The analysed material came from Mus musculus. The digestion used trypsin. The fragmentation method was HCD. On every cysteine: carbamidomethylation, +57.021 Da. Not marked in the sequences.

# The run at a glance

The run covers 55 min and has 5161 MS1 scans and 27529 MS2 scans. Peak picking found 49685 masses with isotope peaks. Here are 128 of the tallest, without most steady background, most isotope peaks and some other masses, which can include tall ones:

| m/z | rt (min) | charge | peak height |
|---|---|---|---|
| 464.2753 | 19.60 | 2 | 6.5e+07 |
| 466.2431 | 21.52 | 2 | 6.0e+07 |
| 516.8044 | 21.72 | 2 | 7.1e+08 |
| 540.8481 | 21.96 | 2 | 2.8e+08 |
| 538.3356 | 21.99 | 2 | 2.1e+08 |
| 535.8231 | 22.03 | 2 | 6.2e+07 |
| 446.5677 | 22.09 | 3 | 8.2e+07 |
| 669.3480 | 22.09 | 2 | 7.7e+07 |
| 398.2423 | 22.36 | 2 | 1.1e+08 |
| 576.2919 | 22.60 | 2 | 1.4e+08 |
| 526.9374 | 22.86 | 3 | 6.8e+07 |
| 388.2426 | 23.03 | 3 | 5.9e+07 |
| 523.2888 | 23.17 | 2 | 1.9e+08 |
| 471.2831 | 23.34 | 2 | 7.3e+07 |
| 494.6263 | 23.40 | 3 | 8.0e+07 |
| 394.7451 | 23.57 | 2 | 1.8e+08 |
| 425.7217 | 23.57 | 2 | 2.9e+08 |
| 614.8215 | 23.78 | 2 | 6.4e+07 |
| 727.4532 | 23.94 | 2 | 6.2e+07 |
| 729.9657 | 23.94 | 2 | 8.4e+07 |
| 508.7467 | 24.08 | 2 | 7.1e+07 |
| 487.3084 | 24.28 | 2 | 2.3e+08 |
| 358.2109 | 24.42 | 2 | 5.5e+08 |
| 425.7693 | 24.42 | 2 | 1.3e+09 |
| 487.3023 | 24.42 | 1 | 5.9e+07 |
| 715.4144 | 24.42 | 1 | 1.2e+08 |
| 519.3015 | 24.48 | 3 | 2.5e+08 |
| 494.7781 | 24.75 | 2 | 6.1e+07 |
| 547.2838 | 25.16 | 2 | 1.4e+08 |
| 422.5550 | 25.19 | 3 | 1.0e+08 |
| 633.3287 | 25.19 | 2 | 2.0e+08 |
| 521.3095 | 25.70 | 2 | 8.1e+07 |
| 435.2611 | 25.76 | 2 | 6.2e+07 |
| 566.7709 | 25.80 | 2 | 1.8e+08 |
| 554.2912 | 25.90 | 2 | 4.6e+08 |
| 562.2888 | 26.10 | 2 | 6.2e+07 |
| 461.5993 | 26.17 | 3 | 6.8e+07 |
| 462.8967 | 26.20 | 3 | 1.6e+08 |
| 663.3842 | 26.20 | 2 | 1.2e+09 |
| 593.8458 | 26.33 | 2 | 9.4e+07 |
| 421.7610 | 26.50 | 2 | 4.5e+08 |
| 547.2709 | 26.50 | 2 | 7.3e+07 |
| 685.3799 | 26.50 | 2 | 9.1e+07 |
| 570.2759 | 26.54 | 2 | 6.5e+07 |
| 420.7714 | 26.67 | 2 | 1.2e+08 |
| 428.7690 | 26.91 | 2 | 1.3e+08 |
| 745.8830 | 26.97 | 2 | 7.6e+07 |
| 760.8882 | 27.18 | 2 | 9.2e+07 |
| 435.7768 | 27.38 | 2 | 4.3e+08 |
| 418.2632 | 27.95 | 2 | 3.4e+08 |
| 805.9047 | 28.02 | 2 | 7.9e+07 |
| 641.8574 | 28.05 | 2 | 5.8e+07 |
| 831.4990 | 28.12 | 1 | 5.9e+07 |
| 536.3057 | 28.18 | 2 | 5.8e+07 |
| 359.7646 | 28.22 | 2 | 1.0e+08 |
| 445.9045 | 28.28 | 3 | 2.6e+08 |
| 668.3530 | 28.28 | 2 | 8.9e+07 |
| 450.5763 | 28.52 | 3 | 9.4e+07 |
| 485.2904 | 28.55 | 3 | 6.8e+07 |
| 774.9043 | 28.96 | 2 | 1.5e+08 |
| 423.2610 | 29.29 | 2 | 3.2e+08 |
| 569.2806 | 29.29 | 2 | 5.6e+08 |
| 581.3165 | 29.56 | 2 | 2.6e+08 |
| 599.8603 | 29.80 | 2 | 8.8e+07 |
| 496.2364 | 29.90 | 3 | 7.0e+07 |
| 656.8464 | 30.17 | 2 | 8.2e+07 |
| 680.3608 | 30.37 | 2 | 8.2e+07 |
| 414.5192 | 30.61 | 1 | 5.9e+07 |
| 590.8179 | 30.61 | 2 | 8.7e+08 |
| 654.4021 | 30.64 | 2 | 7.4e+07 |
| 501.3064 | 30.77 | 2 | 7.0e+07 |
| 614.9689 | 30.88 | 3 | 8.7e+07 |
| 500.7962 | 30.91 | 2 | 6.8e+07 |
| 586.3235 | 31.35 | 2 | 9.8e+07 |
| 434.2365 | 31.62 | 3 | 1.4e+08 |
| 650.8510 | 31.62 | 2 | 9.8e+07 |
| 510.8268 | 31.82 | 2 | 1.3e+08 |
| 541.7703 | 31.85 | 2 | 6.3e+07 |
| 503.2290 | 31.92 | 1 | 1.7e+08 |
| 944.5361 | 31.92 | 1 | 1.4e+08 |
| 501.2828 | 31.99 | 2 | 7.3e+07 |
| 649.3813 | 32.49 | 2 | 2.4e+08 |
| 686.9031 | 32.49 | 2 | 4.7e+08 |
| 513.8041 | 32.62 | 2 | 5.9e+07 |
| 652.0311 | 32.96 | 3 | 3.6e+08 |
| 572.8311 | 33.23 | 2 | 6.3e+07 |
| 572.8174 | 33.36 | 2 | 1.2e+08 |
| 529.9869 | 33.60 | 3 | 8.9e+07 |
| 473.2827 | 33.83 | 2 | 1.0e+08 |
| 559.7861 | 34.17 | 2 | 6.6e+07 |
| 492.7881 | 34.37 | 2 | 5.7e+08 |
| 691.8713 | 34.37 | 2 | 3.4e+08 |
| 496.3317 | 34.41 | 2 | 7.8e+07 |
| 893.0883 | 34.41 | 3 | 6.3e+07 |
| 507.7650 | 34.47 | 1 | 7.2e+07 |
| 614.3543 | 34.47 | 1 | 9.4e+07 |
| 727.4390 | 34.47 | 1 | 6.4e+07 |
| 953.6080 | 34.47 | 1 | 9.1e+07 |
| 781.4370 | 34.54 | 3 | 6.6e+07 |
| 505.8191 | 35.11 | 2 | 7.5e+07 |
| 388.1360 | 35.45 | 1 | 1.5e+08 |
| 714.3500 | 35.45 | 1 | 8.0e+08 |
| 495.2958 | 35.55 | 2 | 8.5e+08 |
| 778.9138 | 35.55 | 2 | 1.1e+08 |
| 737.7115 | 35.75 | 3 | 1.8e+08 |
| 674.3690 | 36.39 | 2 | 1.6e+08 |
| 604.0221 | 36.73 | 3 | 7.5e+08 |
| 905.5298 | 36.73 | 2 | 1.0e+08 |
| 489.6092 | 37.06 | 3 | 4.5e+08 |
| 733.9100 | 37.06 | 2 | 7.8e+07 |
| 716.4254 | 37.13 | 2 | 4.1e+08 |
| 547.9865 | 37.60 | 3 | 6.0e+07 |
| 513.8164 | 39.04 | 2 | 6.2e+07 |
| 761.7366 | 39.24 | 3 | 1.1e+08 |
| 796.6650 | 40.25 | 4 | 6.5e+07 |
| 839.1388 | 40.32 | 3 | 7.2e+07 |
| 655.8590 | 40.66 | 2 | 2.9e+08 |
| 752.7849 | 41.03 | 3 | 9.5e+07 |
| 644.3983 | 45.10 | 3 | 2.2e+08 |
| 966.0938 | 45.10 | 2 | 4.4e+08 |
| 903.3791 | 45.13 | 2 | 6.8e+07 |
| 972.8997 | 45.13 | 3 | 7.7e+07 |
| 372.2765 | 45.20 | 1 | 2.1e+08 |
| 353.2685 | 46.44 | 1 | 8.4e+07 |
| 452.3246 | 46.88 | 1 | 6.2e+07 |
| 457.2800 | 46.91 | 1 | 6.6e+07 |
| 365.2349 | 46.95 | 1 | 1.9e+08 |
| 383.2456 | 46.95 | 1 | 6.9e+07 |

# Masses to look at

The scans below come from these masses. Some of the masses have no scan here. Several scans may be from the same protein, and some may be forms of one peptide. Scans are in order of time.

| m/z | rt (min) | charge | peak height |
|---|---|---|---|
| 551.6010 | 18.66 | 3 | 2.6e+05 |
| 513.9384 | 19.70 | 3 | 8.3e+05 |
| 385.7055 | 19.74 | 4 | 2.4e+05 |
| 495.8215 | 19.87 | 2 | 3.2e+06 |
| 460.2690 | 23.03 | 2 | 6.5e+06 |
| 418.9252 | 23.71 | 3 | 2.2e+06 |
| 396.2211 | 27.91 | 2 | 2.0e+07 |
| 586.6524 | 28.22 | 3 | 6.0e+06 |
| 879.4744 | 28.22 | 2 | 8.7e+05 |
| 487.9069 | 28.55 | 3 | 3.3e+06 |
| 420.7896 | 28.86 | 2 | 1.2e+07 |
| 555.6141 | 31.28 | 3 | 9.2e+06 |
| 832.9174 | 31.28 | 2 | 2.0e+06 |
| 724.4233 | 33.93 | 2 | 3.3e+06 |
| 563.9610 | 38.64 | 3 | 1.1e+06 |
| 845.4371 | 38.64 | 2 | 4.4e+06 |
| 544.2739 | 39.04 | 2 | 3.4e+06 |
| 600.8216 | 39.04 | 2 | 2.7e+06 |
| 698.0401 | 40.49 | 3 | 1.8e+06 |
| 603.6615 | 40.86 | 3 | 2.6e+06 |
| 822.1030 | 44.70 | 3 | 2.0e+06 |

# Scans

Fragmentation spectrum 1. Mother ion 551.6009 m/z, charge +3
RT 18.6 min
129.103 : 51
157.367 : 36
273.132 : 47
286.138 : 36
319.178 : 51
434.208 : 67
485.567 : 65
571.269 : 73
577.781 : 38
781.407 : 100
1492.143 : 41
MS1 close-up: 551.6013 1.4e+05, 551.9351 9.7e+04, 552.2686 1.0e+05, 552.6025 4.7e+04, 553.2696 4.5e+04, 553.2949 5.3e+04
Candidate sequences:
1. TPHYGSQTPLHDGSR, 0.90
Fragment annotation:
ion	m/z
y3 +GSR	319.178
y4 +D	434.208
y5 +H	571.269
y5^2	286.138
y7 +PL	781.407

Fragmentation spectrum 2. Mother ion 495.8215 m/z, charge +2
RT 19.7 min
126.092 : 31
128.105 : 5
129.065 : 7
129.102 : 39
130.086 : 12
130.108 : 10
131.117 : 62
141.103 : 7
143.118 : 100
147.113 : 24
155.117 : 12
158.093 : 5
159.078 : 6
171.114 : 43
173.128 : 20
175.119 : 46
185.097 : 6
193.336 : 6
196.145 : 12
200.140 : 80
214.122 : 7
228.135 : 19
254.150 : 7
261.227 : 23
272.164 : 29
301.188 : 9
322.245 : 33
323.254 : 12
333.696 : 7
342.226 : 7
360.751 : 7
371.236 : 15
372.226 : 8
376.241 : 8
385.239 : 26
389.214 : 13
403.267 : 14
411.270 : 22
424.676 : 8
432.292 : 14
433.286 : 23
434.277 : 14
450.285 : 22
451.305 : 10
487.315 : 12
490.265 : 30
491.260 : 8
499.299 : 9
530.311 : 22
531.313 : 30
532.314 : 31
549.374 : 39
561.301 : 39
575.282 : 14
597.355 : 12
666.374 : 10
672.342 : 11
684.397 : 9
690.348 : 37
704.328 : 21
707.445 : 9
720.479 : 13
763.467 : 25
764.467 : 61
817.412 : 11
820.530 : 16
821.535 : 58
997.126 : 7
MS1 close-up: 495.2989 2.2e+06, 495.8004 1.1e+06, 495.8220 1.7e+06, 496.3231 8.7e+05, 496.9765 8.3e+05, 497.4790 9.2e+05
Candidate sequences: unassigned

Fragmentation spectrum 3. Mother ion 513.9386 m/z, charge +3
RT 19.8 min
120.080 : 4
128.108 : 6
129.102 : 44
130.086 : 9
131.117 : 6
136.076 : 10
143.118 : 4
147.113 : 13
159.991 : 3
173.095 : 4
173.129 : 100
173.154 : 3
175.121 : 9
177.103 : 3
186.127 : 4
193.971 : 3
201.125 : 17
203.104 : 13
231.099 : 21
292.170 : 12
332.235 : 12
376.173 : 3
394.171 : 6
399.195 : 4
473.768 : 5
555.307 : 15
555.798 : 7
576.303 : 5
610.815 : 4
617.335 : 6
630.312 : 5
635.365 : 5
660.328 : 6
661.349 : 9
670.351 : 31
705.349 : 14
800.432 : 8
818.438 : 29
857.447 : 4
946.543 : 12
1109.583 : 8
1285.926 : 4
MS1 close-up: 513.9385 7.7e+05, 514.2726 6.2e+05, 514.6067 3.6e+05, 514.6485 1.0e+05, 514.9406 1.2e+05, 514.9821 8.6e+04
Candidate sequences:
1. TVTEYKIEEDGKK, 0.99
Fragment annotation:
ion	m/z
y1 +K	147.113
y3 +GK	332.235
y5 +ED	576.303
y6 +E	705.349
y7 +I	818.438
y8 +K	946.543
y8^2	473.768
y9 +Y	1109.583
y9^2	555.307
y11^2 +TE	670.351
b2 +TV	201.125
y1-H2O	129.102
y1-NH3	130.086
y7-H2O	800.432
y10-H2O^2	610.815
y11-H2O^2	661.349
a2	173.129
internal GK	186.127
internal TE-CO	203.104
internal TE	231.099
internal YK	292.170
imm. Y	136.076

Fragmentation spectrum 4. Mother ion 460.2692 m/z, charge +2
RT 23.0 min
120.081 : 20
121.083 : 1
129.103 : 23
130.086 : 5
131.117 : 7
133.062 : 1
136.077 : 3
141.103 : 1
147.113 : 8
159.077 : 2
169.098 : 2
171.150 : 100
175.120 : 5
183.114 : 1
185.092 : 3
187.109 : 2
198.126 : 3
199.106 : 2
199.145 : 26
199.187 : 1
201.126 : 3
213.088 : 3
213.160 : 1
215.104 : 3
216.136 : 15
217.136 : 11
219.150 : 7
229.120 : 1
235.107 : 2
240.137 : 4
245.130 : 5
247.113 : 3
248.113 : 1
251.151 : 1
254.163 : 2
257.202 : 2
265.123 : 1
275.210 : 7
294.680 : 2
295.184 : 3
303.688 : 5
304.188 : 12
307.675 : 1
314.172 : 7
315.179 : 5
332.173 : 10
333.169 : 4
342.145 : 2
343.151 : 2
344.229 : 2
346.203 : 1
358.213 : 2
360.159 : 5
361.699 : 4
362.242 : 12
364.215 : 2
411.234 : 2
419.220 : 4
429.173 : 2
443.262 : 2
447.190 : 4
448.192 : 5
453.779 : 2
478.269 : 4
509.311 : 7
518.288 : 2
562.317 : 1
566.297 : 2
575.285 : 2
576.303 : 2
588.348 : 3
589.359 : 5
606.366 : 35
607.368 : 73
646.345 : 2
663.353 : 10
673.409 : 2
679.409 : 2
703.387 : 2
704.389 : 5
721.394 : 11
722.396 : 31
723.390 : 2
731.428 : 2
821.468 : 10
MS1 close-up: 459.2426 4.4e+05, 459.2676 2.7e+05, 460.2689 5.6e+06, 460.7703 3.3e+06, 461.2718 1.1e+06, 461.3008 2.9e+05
Candidate sequences:
1. VVDPFSKK, 0.99
Fragment annotation:
ion	m/z
y1 +K	147.113
y2 +K	275.210
y3 +S	362.242
y4 +F	509.311
y5 +P	606.366
y5^2	303.688
y6 +D	721.394
b2 +VV	199.145
b3 +D	314.172
y1-H2O	129.103
y1-NH3	130.086
y3-H2O	344.229
y5-H2O	588.348
y5-H2O^2	294.680
y6-H2O	703.387
a2	171.150
internal DP-CO	185.092
internal VD-CO	187.109
internal SK-H2O	198.126
internal DP	213.088
internal VD	215.104
internal SK	216.136
internal PF-CO	217.136
internal FS	235.107
internal PF	245.130
internal DPF	360.159
internal DPFS	447.190
imm. F	120.081
imm. F+i	121.083

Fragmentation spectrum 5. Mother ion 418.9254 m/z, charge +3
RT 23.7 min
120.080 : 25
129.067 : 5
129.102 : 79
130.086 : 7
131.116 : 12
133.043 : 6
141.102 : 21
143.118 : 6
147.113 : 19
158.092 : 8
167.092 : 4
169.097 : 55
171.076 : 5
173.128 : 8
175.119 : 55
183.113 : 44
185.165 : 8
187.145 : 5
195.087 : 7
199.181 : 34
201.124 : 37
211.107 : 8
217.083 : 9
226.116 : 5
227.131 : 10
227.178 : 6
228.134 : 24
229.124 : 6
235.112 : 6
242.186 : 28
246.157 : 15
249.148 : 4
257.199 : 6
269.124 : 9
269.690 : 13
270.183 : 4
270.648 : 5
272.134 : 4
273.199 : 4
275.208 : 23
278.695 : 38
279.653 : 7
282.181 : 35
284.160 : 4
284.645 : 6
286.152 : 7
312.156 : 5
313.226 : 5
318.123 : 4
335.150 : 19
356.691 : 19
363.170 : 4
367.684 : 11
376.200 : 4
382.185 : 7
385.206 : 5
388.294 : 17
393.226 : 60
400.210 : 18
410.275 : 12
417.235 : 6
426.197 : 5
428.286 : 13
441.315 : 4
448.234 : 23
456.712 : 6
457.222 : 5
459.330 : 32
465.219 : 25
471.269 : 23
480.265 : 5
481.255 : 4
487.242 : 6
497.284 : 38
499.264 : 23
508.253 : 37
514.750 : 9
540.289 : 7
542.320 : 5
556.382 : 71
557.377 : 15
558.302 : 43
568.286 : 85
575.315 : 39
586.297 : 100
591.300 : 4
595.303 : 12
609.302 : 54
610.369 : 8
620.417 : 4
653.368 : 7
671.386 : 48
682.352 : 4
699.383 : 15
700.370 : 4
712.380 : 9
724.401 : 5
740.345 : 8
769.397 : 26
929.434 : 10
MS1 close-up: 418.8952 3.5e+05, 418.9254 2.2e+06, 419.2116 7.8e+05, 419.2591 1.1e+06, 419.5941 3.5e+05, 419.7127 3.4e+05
Candidate sequences:
1. ERGGVSLPALKK, 0.99
Fragment annotation:
ion	m/z
y1 +K	147.113
y2 +K	275.208
y3 +L	388.294
y4 +A	459.330
y5 +P	556.382
y5^2	278.695
y8^2 +VSL	428.286
b2 +ER	286.152
b5 +GGV	499.264
b6 +S	586.297
b7 +L	699.383
y1-H2O	129.102
y1-NH3	130.086
y2-H2O	257.199
y5-NH3^2	270.183
b2-NH3	269.124
b4-H2O	382.185
b5-H2O	481.255
b6-H2O	568.286
b6-H2O^2	284.645
b7-NH3	682.352
a5	471.269
a6	558.302
a7	671.386
internal LPA	282.181
internal ALK	313.226
internal PALK	410.275

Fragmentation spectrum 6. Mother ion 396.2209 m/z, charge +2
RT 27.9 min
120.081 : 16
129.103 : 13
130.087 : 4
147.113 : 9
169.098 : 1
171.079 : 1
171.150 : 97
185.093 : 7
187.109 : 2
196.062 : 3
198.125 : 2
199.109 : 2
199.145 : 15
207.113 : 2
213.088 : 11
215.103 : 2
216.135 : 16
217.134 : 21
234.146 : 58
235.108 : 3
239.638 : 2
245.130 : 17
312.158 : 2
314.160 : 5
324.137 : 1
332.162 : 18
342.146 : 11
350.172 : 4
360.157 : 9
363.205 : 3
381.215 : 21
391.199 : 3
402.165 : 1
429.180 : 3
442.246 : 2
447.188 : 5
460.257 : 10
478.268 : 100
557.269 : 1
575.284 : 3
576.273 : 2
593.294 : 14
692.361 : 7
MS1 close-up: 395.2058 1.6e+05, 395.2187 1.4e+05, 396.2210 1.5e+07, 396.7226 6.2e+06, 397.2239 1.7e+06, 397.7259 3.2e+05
Compared with scan 4, the neutral mass is about 128.10 Da lighter. Recurring here: that scan's b2 and y1. Shifted by that mass, divided by the ion's charge: scan 4's y3 to 234.146 (y2 here), y4 to 381.215 (y3 here), y5 to 478.268 (y4 here), y5^2 to 239.638 (y4^2 here), y6 to 593.294 (y5 here).
Candidate sequences:
1. VVDPFSK, 0.99
Fragment annotation:
ion	m/z
y1 +K	147.113
y2 +S	234.146
y3 +F	381.215
y4 +P	478.268
y4^2	239.638
y5 +D	593.294
y6 +V	692.361
b2 +VV	199.145
y1-H2O	129.103
y1-NH3	130.087
y2-H2O	216.135
y3-H2O	363.205
y4-H2O	460.257
y5-H2O	575.284
y5-NH3	576.273
a2	171.150
internal DP-CO	185.093
internal VD-CO	187.109
internal FS-CO	207.113
internal DP	213.088
internal VD	215.103
internal PF-CO	217.134
internal FS	235.108
internal PF	245.130
internal VDP	312.158
internal PFS	332.162
internal DPF	360.157
internal DPFS	447.188
imm. F	120.081

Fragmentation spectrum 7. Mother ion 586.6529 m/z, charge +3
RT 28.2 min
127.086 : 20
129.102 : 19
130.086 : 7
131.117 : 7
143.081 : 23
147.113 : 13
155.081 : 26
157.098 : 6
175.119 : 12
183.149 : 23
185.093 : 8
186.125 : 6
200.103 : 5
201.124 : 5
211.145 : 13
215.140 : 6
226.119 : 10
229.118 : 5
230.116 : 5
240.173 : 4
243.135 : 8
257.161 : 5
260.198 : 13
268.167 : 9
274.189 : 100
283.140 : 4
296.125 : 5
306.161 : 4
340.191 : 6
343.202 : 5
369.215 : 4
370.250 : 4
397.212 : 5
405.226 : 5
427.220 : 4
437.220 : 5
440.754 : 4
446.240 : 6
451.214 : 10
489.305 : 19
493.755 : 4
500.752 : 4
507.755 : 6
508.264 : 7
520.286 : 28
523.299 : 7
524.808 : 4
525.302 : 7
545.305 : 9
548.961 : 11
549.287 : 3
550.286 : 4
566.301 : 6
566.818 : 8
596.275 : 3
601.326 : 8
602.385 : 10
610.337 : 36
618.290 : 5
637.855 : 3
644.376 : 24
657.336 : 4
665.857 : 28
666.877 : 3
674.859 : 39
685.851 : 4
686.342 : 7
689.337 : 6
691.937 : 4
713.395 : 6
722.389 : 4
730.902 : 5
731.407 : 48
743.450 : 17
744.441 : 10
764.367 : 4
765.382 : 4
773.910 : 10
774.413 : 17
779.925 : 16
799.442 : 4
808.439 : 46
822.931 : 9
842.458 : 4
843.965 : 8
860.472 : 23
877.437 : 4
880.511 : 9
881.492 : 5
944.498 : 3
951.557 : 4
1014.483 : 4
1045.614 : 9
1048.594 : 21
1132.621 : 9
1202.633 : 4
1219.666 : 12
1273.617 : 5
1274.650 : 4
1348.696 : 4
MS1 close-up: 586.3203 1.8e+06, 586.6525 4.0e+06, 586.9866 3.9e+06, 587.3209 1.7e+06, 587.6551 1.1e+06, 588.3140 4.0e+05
Candidate sequences:
1. AAGPLESSGKEEITQLK, 0.99
Fragment annotation:
ion	m/z
y1 +K	147.113
y2 +L	260.198
y4 +TQ	489.305
y5 +I	602.385
y7 +EE	860.472
y9^2 +GK	523.299
y10 +S	1132.621
y10^2	566.818
y11 +S	1219.666
y11^2	610.337
y12 +E	1348.696
y12^2	674.859
y13^2 +L	731.407
y14^2 +P	779.925
y14^3	520.286
y15^2 +G	808.439
y16^2 +A	843.965
b2 +AA	143.081
b3 +G	200.103
b14^2	685.851
y1-H2O	129.102
y1-NH3	130.086
y3-H2O	370.250
y7-H2O	842.458
y11-NH3	1202.633
y11-H2O^2	601.326
y12-H2O^2	665.857
y13-H2O^2	722.389
internal AGP	226.119
internal GPL	268.167
internal PLE	340.191
internal ITQ	343.202
internal GPLE	397.212
internal PLES	427.220

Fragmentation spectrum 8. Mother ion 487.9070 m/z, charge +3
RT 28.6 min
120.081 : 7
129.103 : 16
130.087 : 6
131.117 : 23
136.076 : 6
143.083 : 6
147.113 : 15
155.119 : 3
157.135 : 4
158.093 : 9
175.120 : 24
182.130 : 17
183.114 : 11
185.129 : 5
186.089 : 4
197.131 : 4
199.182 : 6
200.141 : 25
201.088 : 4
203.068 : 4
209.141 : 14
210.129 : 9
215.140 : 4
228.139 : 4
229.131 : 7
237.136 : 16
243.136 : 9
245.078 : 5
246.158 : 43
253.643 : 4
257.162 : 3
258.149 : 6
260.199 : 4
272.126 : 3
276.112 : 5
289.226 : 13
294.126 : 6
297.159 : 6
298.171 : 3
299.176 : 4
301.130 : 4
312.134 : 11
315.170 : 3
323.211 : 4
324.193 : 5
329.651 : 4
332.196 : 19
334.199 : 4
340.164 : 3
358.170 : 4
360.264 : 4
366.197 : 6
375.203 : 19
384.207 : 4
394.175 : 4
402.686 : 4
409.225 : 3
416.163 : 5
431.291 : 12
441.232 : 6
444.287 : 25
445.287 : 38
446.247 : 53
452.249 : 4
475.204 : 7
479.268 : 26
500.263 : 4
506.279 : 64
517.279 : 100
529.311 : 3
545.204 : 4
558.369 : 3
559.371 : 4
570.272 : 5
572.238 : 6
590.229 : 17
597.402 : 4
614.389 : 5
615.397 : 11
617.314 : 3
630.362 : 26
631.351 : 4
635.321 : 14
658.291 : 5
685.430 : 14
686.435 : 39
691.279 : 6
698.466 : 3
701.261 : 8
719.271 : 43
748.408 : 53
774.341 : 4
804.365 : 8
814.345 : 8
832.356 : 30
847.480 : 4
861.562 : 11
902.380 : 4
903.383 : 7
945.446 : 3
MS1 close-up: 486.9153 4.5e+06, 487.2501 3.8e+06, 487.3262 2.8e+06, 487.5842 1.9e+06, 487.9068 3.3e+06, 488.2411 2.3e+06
Candidate sequences:
1. SSHYDELLAAEAR, 0.99
Fragment annotation:
ion	m/z
y1 +R	175.120
y2 +A	246.158
y3 +E	375.203
y5 +AA	517.279
y6 +L	630.362
b3 +SSH	312.134
b4 +Y	475.204
b5 +D	590.229
b6 +E	719.271
b7 +L	832.356
b8 +L	945.446
y1-NH3	158.093
y2-NH3	229.131
y11-H2O^2	635.321
b3-H2O	294.126
b6-H2O	701.261
b7-H2O	814.345
a6	691.279
a7	804.365
internal AAE	272.126
internal HYD	416.163
internal HYDE	545.204
imm. Y	136.076

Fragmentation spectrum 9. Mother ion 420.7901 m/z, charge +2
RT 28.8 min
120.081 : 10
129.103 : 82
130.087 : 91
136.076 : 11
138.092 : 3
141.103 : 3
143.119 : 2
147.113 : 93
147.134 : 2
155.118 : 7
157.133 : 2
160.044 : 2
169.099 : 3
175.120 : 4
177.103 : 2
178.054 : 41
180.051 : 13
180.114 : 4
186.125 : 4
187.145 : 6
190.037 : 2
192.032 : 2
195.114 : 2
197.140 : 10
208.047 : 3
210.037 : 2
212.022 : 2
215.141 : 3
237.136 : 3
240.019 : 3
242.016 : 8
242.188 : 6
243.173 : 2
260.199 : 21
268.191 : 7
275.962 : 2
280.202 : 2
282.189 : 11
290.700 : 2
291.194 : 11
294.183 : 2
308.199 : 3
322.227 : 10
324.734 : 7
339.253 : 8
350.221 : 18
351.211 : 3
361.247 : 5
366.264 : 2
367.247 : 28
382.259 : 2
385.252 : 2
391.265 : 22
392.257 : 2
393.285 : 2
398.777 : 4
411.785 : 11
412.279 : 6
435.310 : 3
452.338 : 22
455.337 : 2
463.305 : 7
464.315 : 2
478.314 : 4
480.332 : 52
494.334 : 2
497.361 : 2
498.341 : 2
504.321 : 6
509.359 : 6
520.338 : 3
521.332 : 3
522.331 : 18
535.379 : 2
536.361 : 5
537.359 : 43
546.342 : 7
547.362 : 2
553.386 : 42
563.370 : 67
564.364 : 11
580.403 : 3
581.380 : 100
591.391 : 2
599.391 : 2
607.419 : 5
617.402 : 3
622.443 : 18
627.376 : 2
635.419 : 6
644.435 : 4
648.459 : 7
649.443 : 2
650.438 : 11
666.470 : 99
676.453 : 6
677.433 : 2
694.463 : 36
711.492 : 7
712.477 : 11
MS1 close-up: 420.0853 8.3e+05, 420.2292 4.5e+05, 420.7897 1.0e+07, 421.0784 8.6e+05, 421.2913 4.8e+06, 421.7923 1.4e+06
Candidate sequences:
1. PRILTLK, 0.90
Fragment annotation:
ion	m/z
y1 +K	147.113
y2 +L	260.199
y3 +T	361.247
b3 +PRI	367.247
b4 +L	480.332
b5 +T	581.380
b5^2	291.194
b6 +L	694.463
y1-H2O	129.103
y1-NH3	130.087
y2-H2O	242.188
y2-NH3	243.173
b2-NH3	237.136
b3-NH3	350.221
b4-NH3	463.305
b5-H2O	563.370
b5-H2O^2	282.189
b6-H2O	676.453
b6-NH3	677.433
a3	339.253
a4	452.338
a5	553.386
a6	666.470
p-H2O^2	411.785
p-NH3^2	412.279
internal LT-CO	187.145
internal LT	215.141

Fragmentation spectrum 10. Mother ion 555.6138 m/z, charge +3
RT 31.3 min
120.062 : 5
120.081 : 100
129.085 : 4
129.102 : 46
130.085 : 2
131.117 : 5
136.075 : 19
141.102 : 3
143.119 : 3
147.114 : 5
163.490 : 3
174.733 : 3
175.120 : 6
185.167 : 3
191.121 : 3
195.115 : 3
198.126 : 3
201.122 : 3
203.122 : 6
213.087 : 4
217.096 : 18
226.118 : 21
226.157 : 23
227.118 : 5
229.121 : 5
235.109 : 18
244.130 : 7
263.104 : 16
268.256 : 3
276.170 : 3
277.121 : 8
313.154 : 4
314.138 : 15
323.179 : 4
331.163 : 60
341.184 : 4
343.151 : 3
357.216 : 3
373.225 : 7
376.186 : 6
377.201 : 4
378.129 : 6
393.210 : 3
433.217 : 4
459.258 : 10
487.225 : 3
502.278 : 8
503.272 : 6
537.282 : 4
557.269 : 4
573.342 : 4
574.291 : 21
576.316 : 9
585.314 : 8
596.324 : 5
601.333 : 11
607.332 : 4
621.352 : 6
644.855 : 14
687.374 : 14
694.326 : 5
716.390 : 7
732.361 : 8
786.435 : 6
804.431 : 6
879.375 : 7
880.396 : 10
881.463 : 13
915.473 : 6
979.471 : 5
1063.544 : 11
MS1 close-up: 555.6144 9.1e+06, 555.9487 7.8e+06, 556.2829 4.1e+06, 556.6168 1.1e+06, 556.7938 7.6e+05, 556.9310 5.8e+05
Candidate sequences:
1. FDDPKFEVIDKPQS, 0.99
Fragment annotation:
ion	m/z
y3 +PQS	331.163
y4 +K	459.258
y5 +D	574.291
y6 +I	687.374
y7 +V	786.435
y8 +E	915.473
b2 +FD	263.104
b3 +D	378.129
b7	879.375
y3-H2O	313.154
y3-NH3	314.138
a2	235.109
internal PQ-CO	198.126
internal EV-CO	201.122
internal DP	213.087
internal PQ	226.118
internal PK	226.157
internal EV	229.121
internal DK	244.130
internal KF	276.170
internal FE	277.121
internal DPK	341.184
internal IDK	357.216
internal PKF	373.225
internal FEV	376.186
internal PKFEV	601.333
imm. F	120.081

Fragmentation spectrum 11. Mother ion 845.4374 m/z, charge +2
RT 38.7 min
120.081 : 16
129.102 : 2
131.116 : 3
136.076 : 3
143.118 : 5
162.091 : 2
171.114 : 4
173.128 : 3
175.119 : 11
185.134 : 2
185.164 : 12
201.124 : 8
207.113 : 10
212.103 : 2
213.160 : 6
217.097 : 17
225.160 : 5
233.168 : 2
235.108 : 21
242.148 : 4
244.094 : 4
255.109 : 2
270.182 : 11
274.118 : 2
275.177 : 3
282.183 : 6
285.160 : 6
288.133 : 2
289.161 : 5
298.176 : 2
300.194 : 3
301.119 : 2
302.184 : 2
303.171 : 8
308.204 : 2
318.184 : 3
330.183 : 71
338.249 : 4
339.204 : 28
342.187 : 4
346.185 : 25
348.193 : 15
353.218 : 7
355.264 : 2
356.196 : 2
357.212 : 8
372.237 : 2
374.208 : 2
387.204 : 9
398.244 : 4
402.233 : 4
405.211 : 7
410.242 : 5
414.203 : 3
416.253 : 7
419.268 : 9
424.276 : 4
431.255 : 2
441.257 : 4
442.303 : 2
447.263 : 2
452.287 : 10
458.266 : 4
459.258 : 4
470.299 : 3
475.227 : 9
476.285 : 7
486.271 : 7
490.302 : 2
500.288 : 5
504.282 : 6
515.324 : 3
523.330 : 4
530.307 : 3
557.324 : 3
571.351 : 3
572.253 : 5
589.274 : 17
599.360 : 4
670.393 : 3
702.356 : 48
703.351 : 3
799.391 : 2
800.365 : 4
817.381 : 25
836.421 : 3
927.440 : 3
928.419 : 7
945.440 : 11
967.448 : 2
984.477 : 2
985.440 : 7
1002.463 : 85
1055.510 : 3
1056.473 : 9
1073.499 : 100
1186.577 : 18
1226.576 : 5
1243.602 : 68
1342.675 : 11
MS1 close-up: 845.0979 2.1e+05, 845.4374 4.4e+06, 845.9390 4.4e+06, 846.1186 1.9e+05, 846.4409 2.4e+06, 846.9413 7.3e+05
Candidate sequences:
1. FSLVGIAGQDLNEGNR, 0.99
Fragment annotation:
ion	m/z
y1 +R	175.119
y2 +N	289.161
y3 +G	346.185
y4 +E	475.227
y5 +N	589.274
y6 +L	702.356
y7 +D	817.381
y8 +Q	945.440
y9 +G	1002.463
y10 +A	1073.499
y11 +I	1186.577
y12 +G	1243.602
y13 +V	1342.675
b2 +FS	235.108
b3 +L	348.193
b4 +V	447.263
b5 +G	504.282
y8-NH3	928.419
y9-NH3	985.440
y10-NH3	1056.473
y12-NH3	1226.576
b2-H2O	217.097
b3-H2O	330.183
b5-H2O	486.271
b6-H2O	599.360
b7-H2O	670.393
a2	207.113
a4	419.268
a5	476.285
p-H2O^2	836.421
internal GI-CO	143.118
internal GI	171.114
internal SL-CO	173.128
internal LV-CO	185.164
internal SL	201.124
internal LV	213.160
internal QD	244.094
internal LVG	270.182
internal SLV-H2O	282.183
internal SLV	300.194
internal SLVG	357.212
internal GQDL	414.203
imm. F	120.081

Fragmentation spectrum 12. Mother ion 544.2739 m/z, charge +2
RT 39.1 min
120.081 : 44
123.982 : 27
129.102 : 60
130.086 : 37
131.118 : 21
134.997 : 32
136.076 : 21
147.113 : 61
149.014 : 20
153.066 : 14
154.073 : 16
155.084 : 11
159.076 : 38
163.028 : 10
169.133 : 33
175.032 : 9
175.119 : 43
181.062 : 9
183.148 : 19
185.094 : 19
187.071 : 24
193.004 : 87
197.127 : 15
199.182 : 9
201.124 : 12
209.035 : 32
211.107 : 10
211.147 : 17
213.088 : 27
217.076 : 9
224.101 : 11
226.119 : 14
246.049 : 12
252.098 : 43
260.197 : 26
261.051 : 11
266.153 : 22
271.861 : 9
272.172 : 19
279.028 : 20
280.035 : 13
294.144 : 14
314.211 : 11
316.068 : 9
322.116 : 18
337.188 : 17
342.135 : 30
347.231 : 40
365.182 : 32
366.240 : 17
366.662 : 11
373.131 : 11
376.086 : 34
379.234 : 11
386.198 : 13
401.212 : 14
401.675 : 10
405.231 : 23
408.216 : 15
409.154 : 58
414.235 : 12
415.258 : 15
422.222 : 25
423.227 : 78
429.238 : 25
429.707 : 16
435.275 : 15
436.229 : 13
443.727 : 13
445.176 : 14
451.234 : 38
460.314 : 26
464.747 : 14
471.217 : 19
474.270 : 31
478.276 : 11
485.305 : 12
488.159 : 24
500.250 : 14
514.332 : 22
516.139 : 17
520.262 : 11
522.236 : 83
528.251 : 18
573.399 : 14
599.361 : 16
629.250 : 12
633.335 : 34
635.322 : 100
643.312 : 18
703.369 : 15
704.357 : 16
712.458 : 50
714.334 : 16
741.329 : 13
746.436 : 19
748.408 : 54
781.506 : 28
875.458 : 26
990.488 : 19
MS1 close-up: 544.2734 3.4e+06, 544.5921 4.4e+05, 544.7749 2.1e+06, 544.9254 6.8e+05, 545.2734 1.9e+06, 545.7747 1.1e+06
Candidate sequences:
1. PDEIIDMVR, 0.80
Fragment annotation:
ion	m/z
y1 +R	175.119
y3 +MV	405.231
y4 +D	520.262
y5 +I	633.335
y6 +I	746.436
y7 +E	875.458
y8 +D	990.488
b2 +PD	213.088
b3 +E	342.135
y7-H2O^2	429.238
a2	185.094

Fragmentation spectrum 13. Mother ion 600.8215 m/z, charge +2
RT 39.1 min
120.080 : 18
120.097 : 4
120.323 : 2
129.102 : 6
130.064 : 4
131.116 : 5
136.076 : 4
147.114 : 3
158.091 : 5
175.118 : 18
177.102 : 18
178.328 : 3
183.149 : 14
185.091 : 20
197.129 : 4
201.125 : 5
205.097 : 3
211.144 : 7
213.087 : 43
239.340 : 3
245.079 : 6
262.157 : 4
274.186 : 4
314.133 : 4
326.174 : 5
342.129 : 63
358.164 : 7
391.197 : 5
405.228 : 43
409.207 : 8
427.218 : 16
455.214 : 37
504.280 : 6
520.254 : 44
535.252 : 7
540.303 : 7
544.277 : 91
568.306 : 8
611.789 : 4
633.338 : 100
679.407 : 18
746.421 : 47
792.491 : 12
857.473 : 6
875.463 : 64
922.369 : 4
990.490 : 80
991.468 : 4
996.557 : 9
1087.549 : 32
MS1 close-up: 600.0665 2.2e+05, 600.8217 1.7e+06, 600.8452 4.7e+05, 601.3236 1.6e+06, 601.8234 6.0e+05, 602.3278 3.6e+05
Candidate sequences:
1. IPDEIIDMVR, 0.99
Fragment annotation:
ion	m/z
y1 +R	175.118
y2 +V	274.186
y3 +M	405.228
y4 +D	520.254
y5 +I	633.338
y6 +I	746.421
y7 +E	875.463
y8 +D	990.490
y9 +P	1087.549
y9^2	544.277
b2 +IP	211.144
b3 +D	326.174
b4 +E	455.214
b5 +I	568.306
y1-NH3	158.091
a2	183.149
a4	427.218
a5	540.303
internal PD-CO	185.091
internal PD	213.087
internal DE	245.079
internal PDE	342.129

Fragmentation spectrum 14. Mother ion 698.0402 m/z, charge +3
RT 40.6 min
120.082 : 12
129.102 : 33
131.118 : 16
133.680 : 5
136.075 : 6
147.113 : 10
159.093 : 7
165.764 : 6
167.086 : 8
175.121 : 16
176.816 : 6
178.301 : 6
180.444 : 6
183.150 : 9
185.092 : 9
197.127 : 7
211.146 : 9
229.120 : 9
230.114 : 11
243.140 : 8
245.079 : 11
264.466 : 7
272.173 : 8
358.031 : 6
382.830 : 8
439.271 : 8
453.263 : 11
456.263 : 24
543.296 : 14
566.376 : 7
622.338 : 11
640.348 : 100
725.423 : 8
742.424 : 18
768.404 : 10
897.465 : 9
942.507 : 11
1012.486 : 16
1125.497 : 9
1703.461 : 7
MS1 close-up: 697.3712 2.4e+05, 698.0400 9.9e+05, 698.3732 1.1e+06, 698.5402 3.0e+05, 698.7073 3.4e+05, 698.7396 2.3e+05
Candidate sequences:
1. ATTQPIIEILDEQPSPSPR, 0.90
Fragment annotation:
ion	m/z
y1 +R	175.121
y2 +P	272.173
y4 +PS	456.263
y5 +S	543.296
y6 +P	640.348
y7 +Q	768.404
y8 +E	897.465
y9 +D	1012.486
b7	725.423
y6-H2O	622.338
internal PI-CO	183.150
internal PS	185.092
internal PI	211.146
internal LD	229.120
internal DE	245.079

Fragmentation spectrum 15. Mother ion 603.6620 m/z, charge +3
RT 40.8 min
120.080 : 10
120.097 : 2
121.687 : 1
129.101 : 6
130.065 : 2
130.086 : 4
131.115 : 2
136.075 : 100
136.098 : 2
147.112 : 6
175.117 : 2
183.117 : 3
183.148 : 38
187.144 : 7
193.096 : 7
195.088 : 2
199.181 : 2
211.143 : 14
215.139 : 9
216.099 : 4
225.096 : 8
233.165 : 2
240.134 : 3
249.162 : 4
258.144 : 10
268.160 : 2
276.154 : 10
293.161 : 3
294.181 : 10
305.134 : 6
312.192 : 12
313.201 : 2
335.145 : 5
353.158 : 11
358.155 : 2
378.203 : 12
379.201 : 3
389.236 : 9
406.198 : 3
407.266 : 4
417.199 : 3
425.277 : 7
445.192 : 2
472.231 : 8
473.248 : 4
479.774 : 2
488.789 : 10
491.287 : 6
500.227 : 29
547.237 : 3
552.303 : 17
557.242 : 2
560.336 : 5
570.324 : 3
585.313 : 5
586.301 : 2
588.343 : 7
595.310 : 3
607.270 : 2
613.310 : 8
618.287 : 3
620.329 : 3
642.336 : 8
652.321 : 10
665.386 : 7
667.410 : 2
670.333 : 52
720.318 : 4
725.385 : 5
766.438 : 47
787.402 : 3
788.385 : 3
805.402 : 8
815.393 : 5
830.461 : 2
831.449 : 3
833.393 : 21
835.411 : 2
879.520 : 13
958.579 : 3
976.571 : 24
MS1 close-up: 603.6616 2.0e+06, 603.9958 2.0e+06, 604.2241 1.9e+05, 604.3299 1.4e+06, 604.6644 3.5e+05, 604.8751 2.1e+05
Candidate sequences:
1. HSQFIGYPITLYLEK, 0.99
Fragment annotation:
ion	m/z
y1 +K	147.112
y2 +E	276.154
y3 +L	389.236
y4 +Y	552.303
y5 +L	665.386
y6 +T	766.438
y7 +I	879.520
y8 +P	976.571
y8^2	488.789
y9^2 +Y	570.324
b2 +HS	225.096
b3 +Q	353.158
b4 +F	500.227
b5 +I	613.310
b6 +G	670.333
b7 +Y	833.393
b7^2	417.199
y1-H2O	129.101
y1-NH3	130.086
y2-H2O	258.144
y8-H2O	958.579
b3-H2O	335.145
b5-H2O	595.310
b6-H2O	652.321
b7-H2O	815.393
b11-H2O^2	620.329
a4	472.231
a5	585.313
a6	642.336
a7	805.402
internal PI-CO	183.148
internal IT-CO	187.144
internal PI	211.143
internal IT	215.139
internal SQ	216.099
internal PIT-H2O	294.181
internal PIT	312.192
internal TLY	378.203
internal YLE	406.198
internal PITL	425.277
internal ITLY	491.287
internal PITLY	588.343
imm. F	120.080
imm. Y	136.075

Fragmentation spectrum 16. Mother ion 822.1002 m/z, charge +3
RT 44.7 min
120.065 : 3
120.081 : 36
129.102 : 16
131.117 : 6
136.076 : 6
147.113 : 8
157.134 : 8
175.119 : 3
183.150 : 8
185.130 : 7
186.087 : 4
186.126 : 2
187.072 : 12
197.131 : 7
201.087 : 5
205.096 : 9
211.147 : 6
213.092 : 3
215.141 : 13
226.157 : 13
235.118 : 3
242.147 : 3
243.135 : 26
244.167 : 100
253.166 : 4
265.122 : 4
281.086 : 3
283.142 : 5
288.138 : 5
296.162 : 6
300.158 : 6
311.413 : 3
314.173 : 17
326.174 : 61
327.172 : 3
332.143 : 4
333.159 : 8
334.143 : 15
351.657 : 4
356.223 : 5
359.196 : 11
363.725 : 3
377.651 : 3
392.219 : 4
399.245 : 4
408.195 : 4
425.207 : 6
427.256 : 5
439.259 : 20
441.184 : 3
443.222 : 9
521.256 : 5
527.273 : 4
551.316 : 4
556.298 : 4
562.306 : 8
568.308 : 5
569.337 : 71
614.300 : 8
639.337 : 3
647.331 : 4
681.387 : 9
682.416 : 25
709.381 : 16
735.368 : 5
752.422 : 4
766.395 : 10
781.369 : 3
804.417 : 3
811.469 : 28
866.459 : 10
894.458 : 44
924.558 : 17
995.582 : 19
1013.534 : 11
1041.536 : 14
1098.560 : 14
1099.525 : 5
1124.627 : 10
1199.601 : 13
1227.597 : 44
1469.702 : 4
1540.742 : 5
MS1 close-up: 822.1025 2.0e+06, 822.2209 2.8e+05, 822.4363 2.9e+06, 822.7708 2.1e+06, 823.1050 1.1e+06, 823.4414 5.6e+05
Candidate sequences:
1. IREYFGQFGEIEAIELPIDPK, 0.99
Fragment annotation:
ion	m/z
y1 +K	147.113
y2 +P	244.167
y3 +D	359.196
y5 +PI	569.337
y6 +L	682.416
y7 +E	811.469
y8 +I	924.558
y9 +A	995.582
y10 +E	1124.627
b3 +IRE	399.245
b4 +Y	562.306
b5 +F	709.381
b6 +G	766.395
b7 +Q	894.458
b8 +F	1041.536
b8^2	521.256
b9 +G	1098.560
b10 +E	1227.597
b10^2	614.300
b12 +IE	1469.702
b12^2	735.368
b13 +A	1540.742
y1-H2O	129.102
y2-H2O	226.157
y5-H2O	551.316
b2-NH3	253.166
a7	866.459
a8	1013.534
a10	1199.601
internal AI-CO	157.134
internal LP-CO	183.150
internal AI	185.130
internal GE	187.072
internal EA	201.087
internal LP	211.147
internal EI-CO	215.141
internal EI	243.135
internal IEA-H2O	296.162
internal GEI	300.158
internal IEA	314.173
internal PID	326.174
internal FGQ	333.159
internal FGE	334.143
internal IEL	356.223
internal IEAI	427.256
internal LPID	439.259
imm. F	120.081
imm. Y	136.076

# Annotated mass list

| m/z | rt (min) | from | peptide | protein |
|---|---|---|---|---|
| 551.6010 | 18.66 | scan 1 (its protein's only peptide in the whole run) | TPHYGSQTPLHDGSR | Supt5h (rests on one peptide) |
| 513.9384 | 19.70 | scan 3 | TVTEYKIEEDGKK | Eif3g |
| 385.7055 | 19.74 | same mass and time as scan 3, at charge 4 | TVTEYKIEEDGKK | Eif3g |
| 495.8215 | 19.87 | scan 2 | unknown | - |
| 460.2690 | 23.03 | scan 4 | VVDPFSKK | Rps3a |
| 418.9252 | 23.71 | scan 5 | ERGGVSLPALKK | H1-5 |
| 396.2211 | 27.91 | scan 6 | VVDPFSK | Rps3a |
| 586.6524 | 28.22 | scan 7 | AAGPLESSGKEEITQLK | Rrbp1 |
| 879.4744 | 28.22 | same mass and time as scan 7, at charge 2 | AAGPLESSGKEEITQLK | Rrbp1 |
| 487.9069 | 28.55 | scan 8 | SSHYDELLAAEAR | Snd1 |
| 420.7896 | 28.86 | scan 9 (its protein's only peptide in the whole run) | PRILTLK | Uncharacterized protein (Q3U022) (rests on one peptide) |
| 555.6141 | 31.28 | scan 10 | FDDPKFEVIDKPQS | Atp5pf |
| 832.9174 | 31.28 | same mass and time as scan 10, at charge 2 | FDDPKFEVIDKPQS | Atp5pf |
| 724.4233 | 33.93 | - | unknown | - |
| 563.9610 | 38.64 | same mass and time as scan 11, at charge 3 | FSLVGIAGQDLNEGNR | Lcp1 |
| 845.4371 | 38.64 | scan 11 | FSLVGIAGQDLNEGNR | Lcp1 |
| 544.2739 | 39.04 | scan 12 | PDEIIDMVR (uncertain) | Lsm4, if the peptide is right |
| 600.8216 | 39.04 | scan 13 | IPDEIIDMVR | Lsm4 |
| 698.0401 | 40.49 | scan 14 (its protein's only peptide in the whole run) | ATTQPIIEILDEQPSPSPR | Sp110 nuclear body protein (A0AAG1FCE8) (rests on one peptide) |
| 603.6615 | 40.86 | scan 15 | HSQFIGYPITLYLEK | Hsp90ab1 |
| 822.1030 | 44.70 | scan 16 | IREYFGQFGEIEAIELPIDPK | Hnrnpab |

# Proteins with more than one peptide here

- Scans 4 and 6: 2 peptides of Small ribosomal subunit protein eS1 (Rps3a, P97351). These scans cover residues 21-28 of its 264 residues.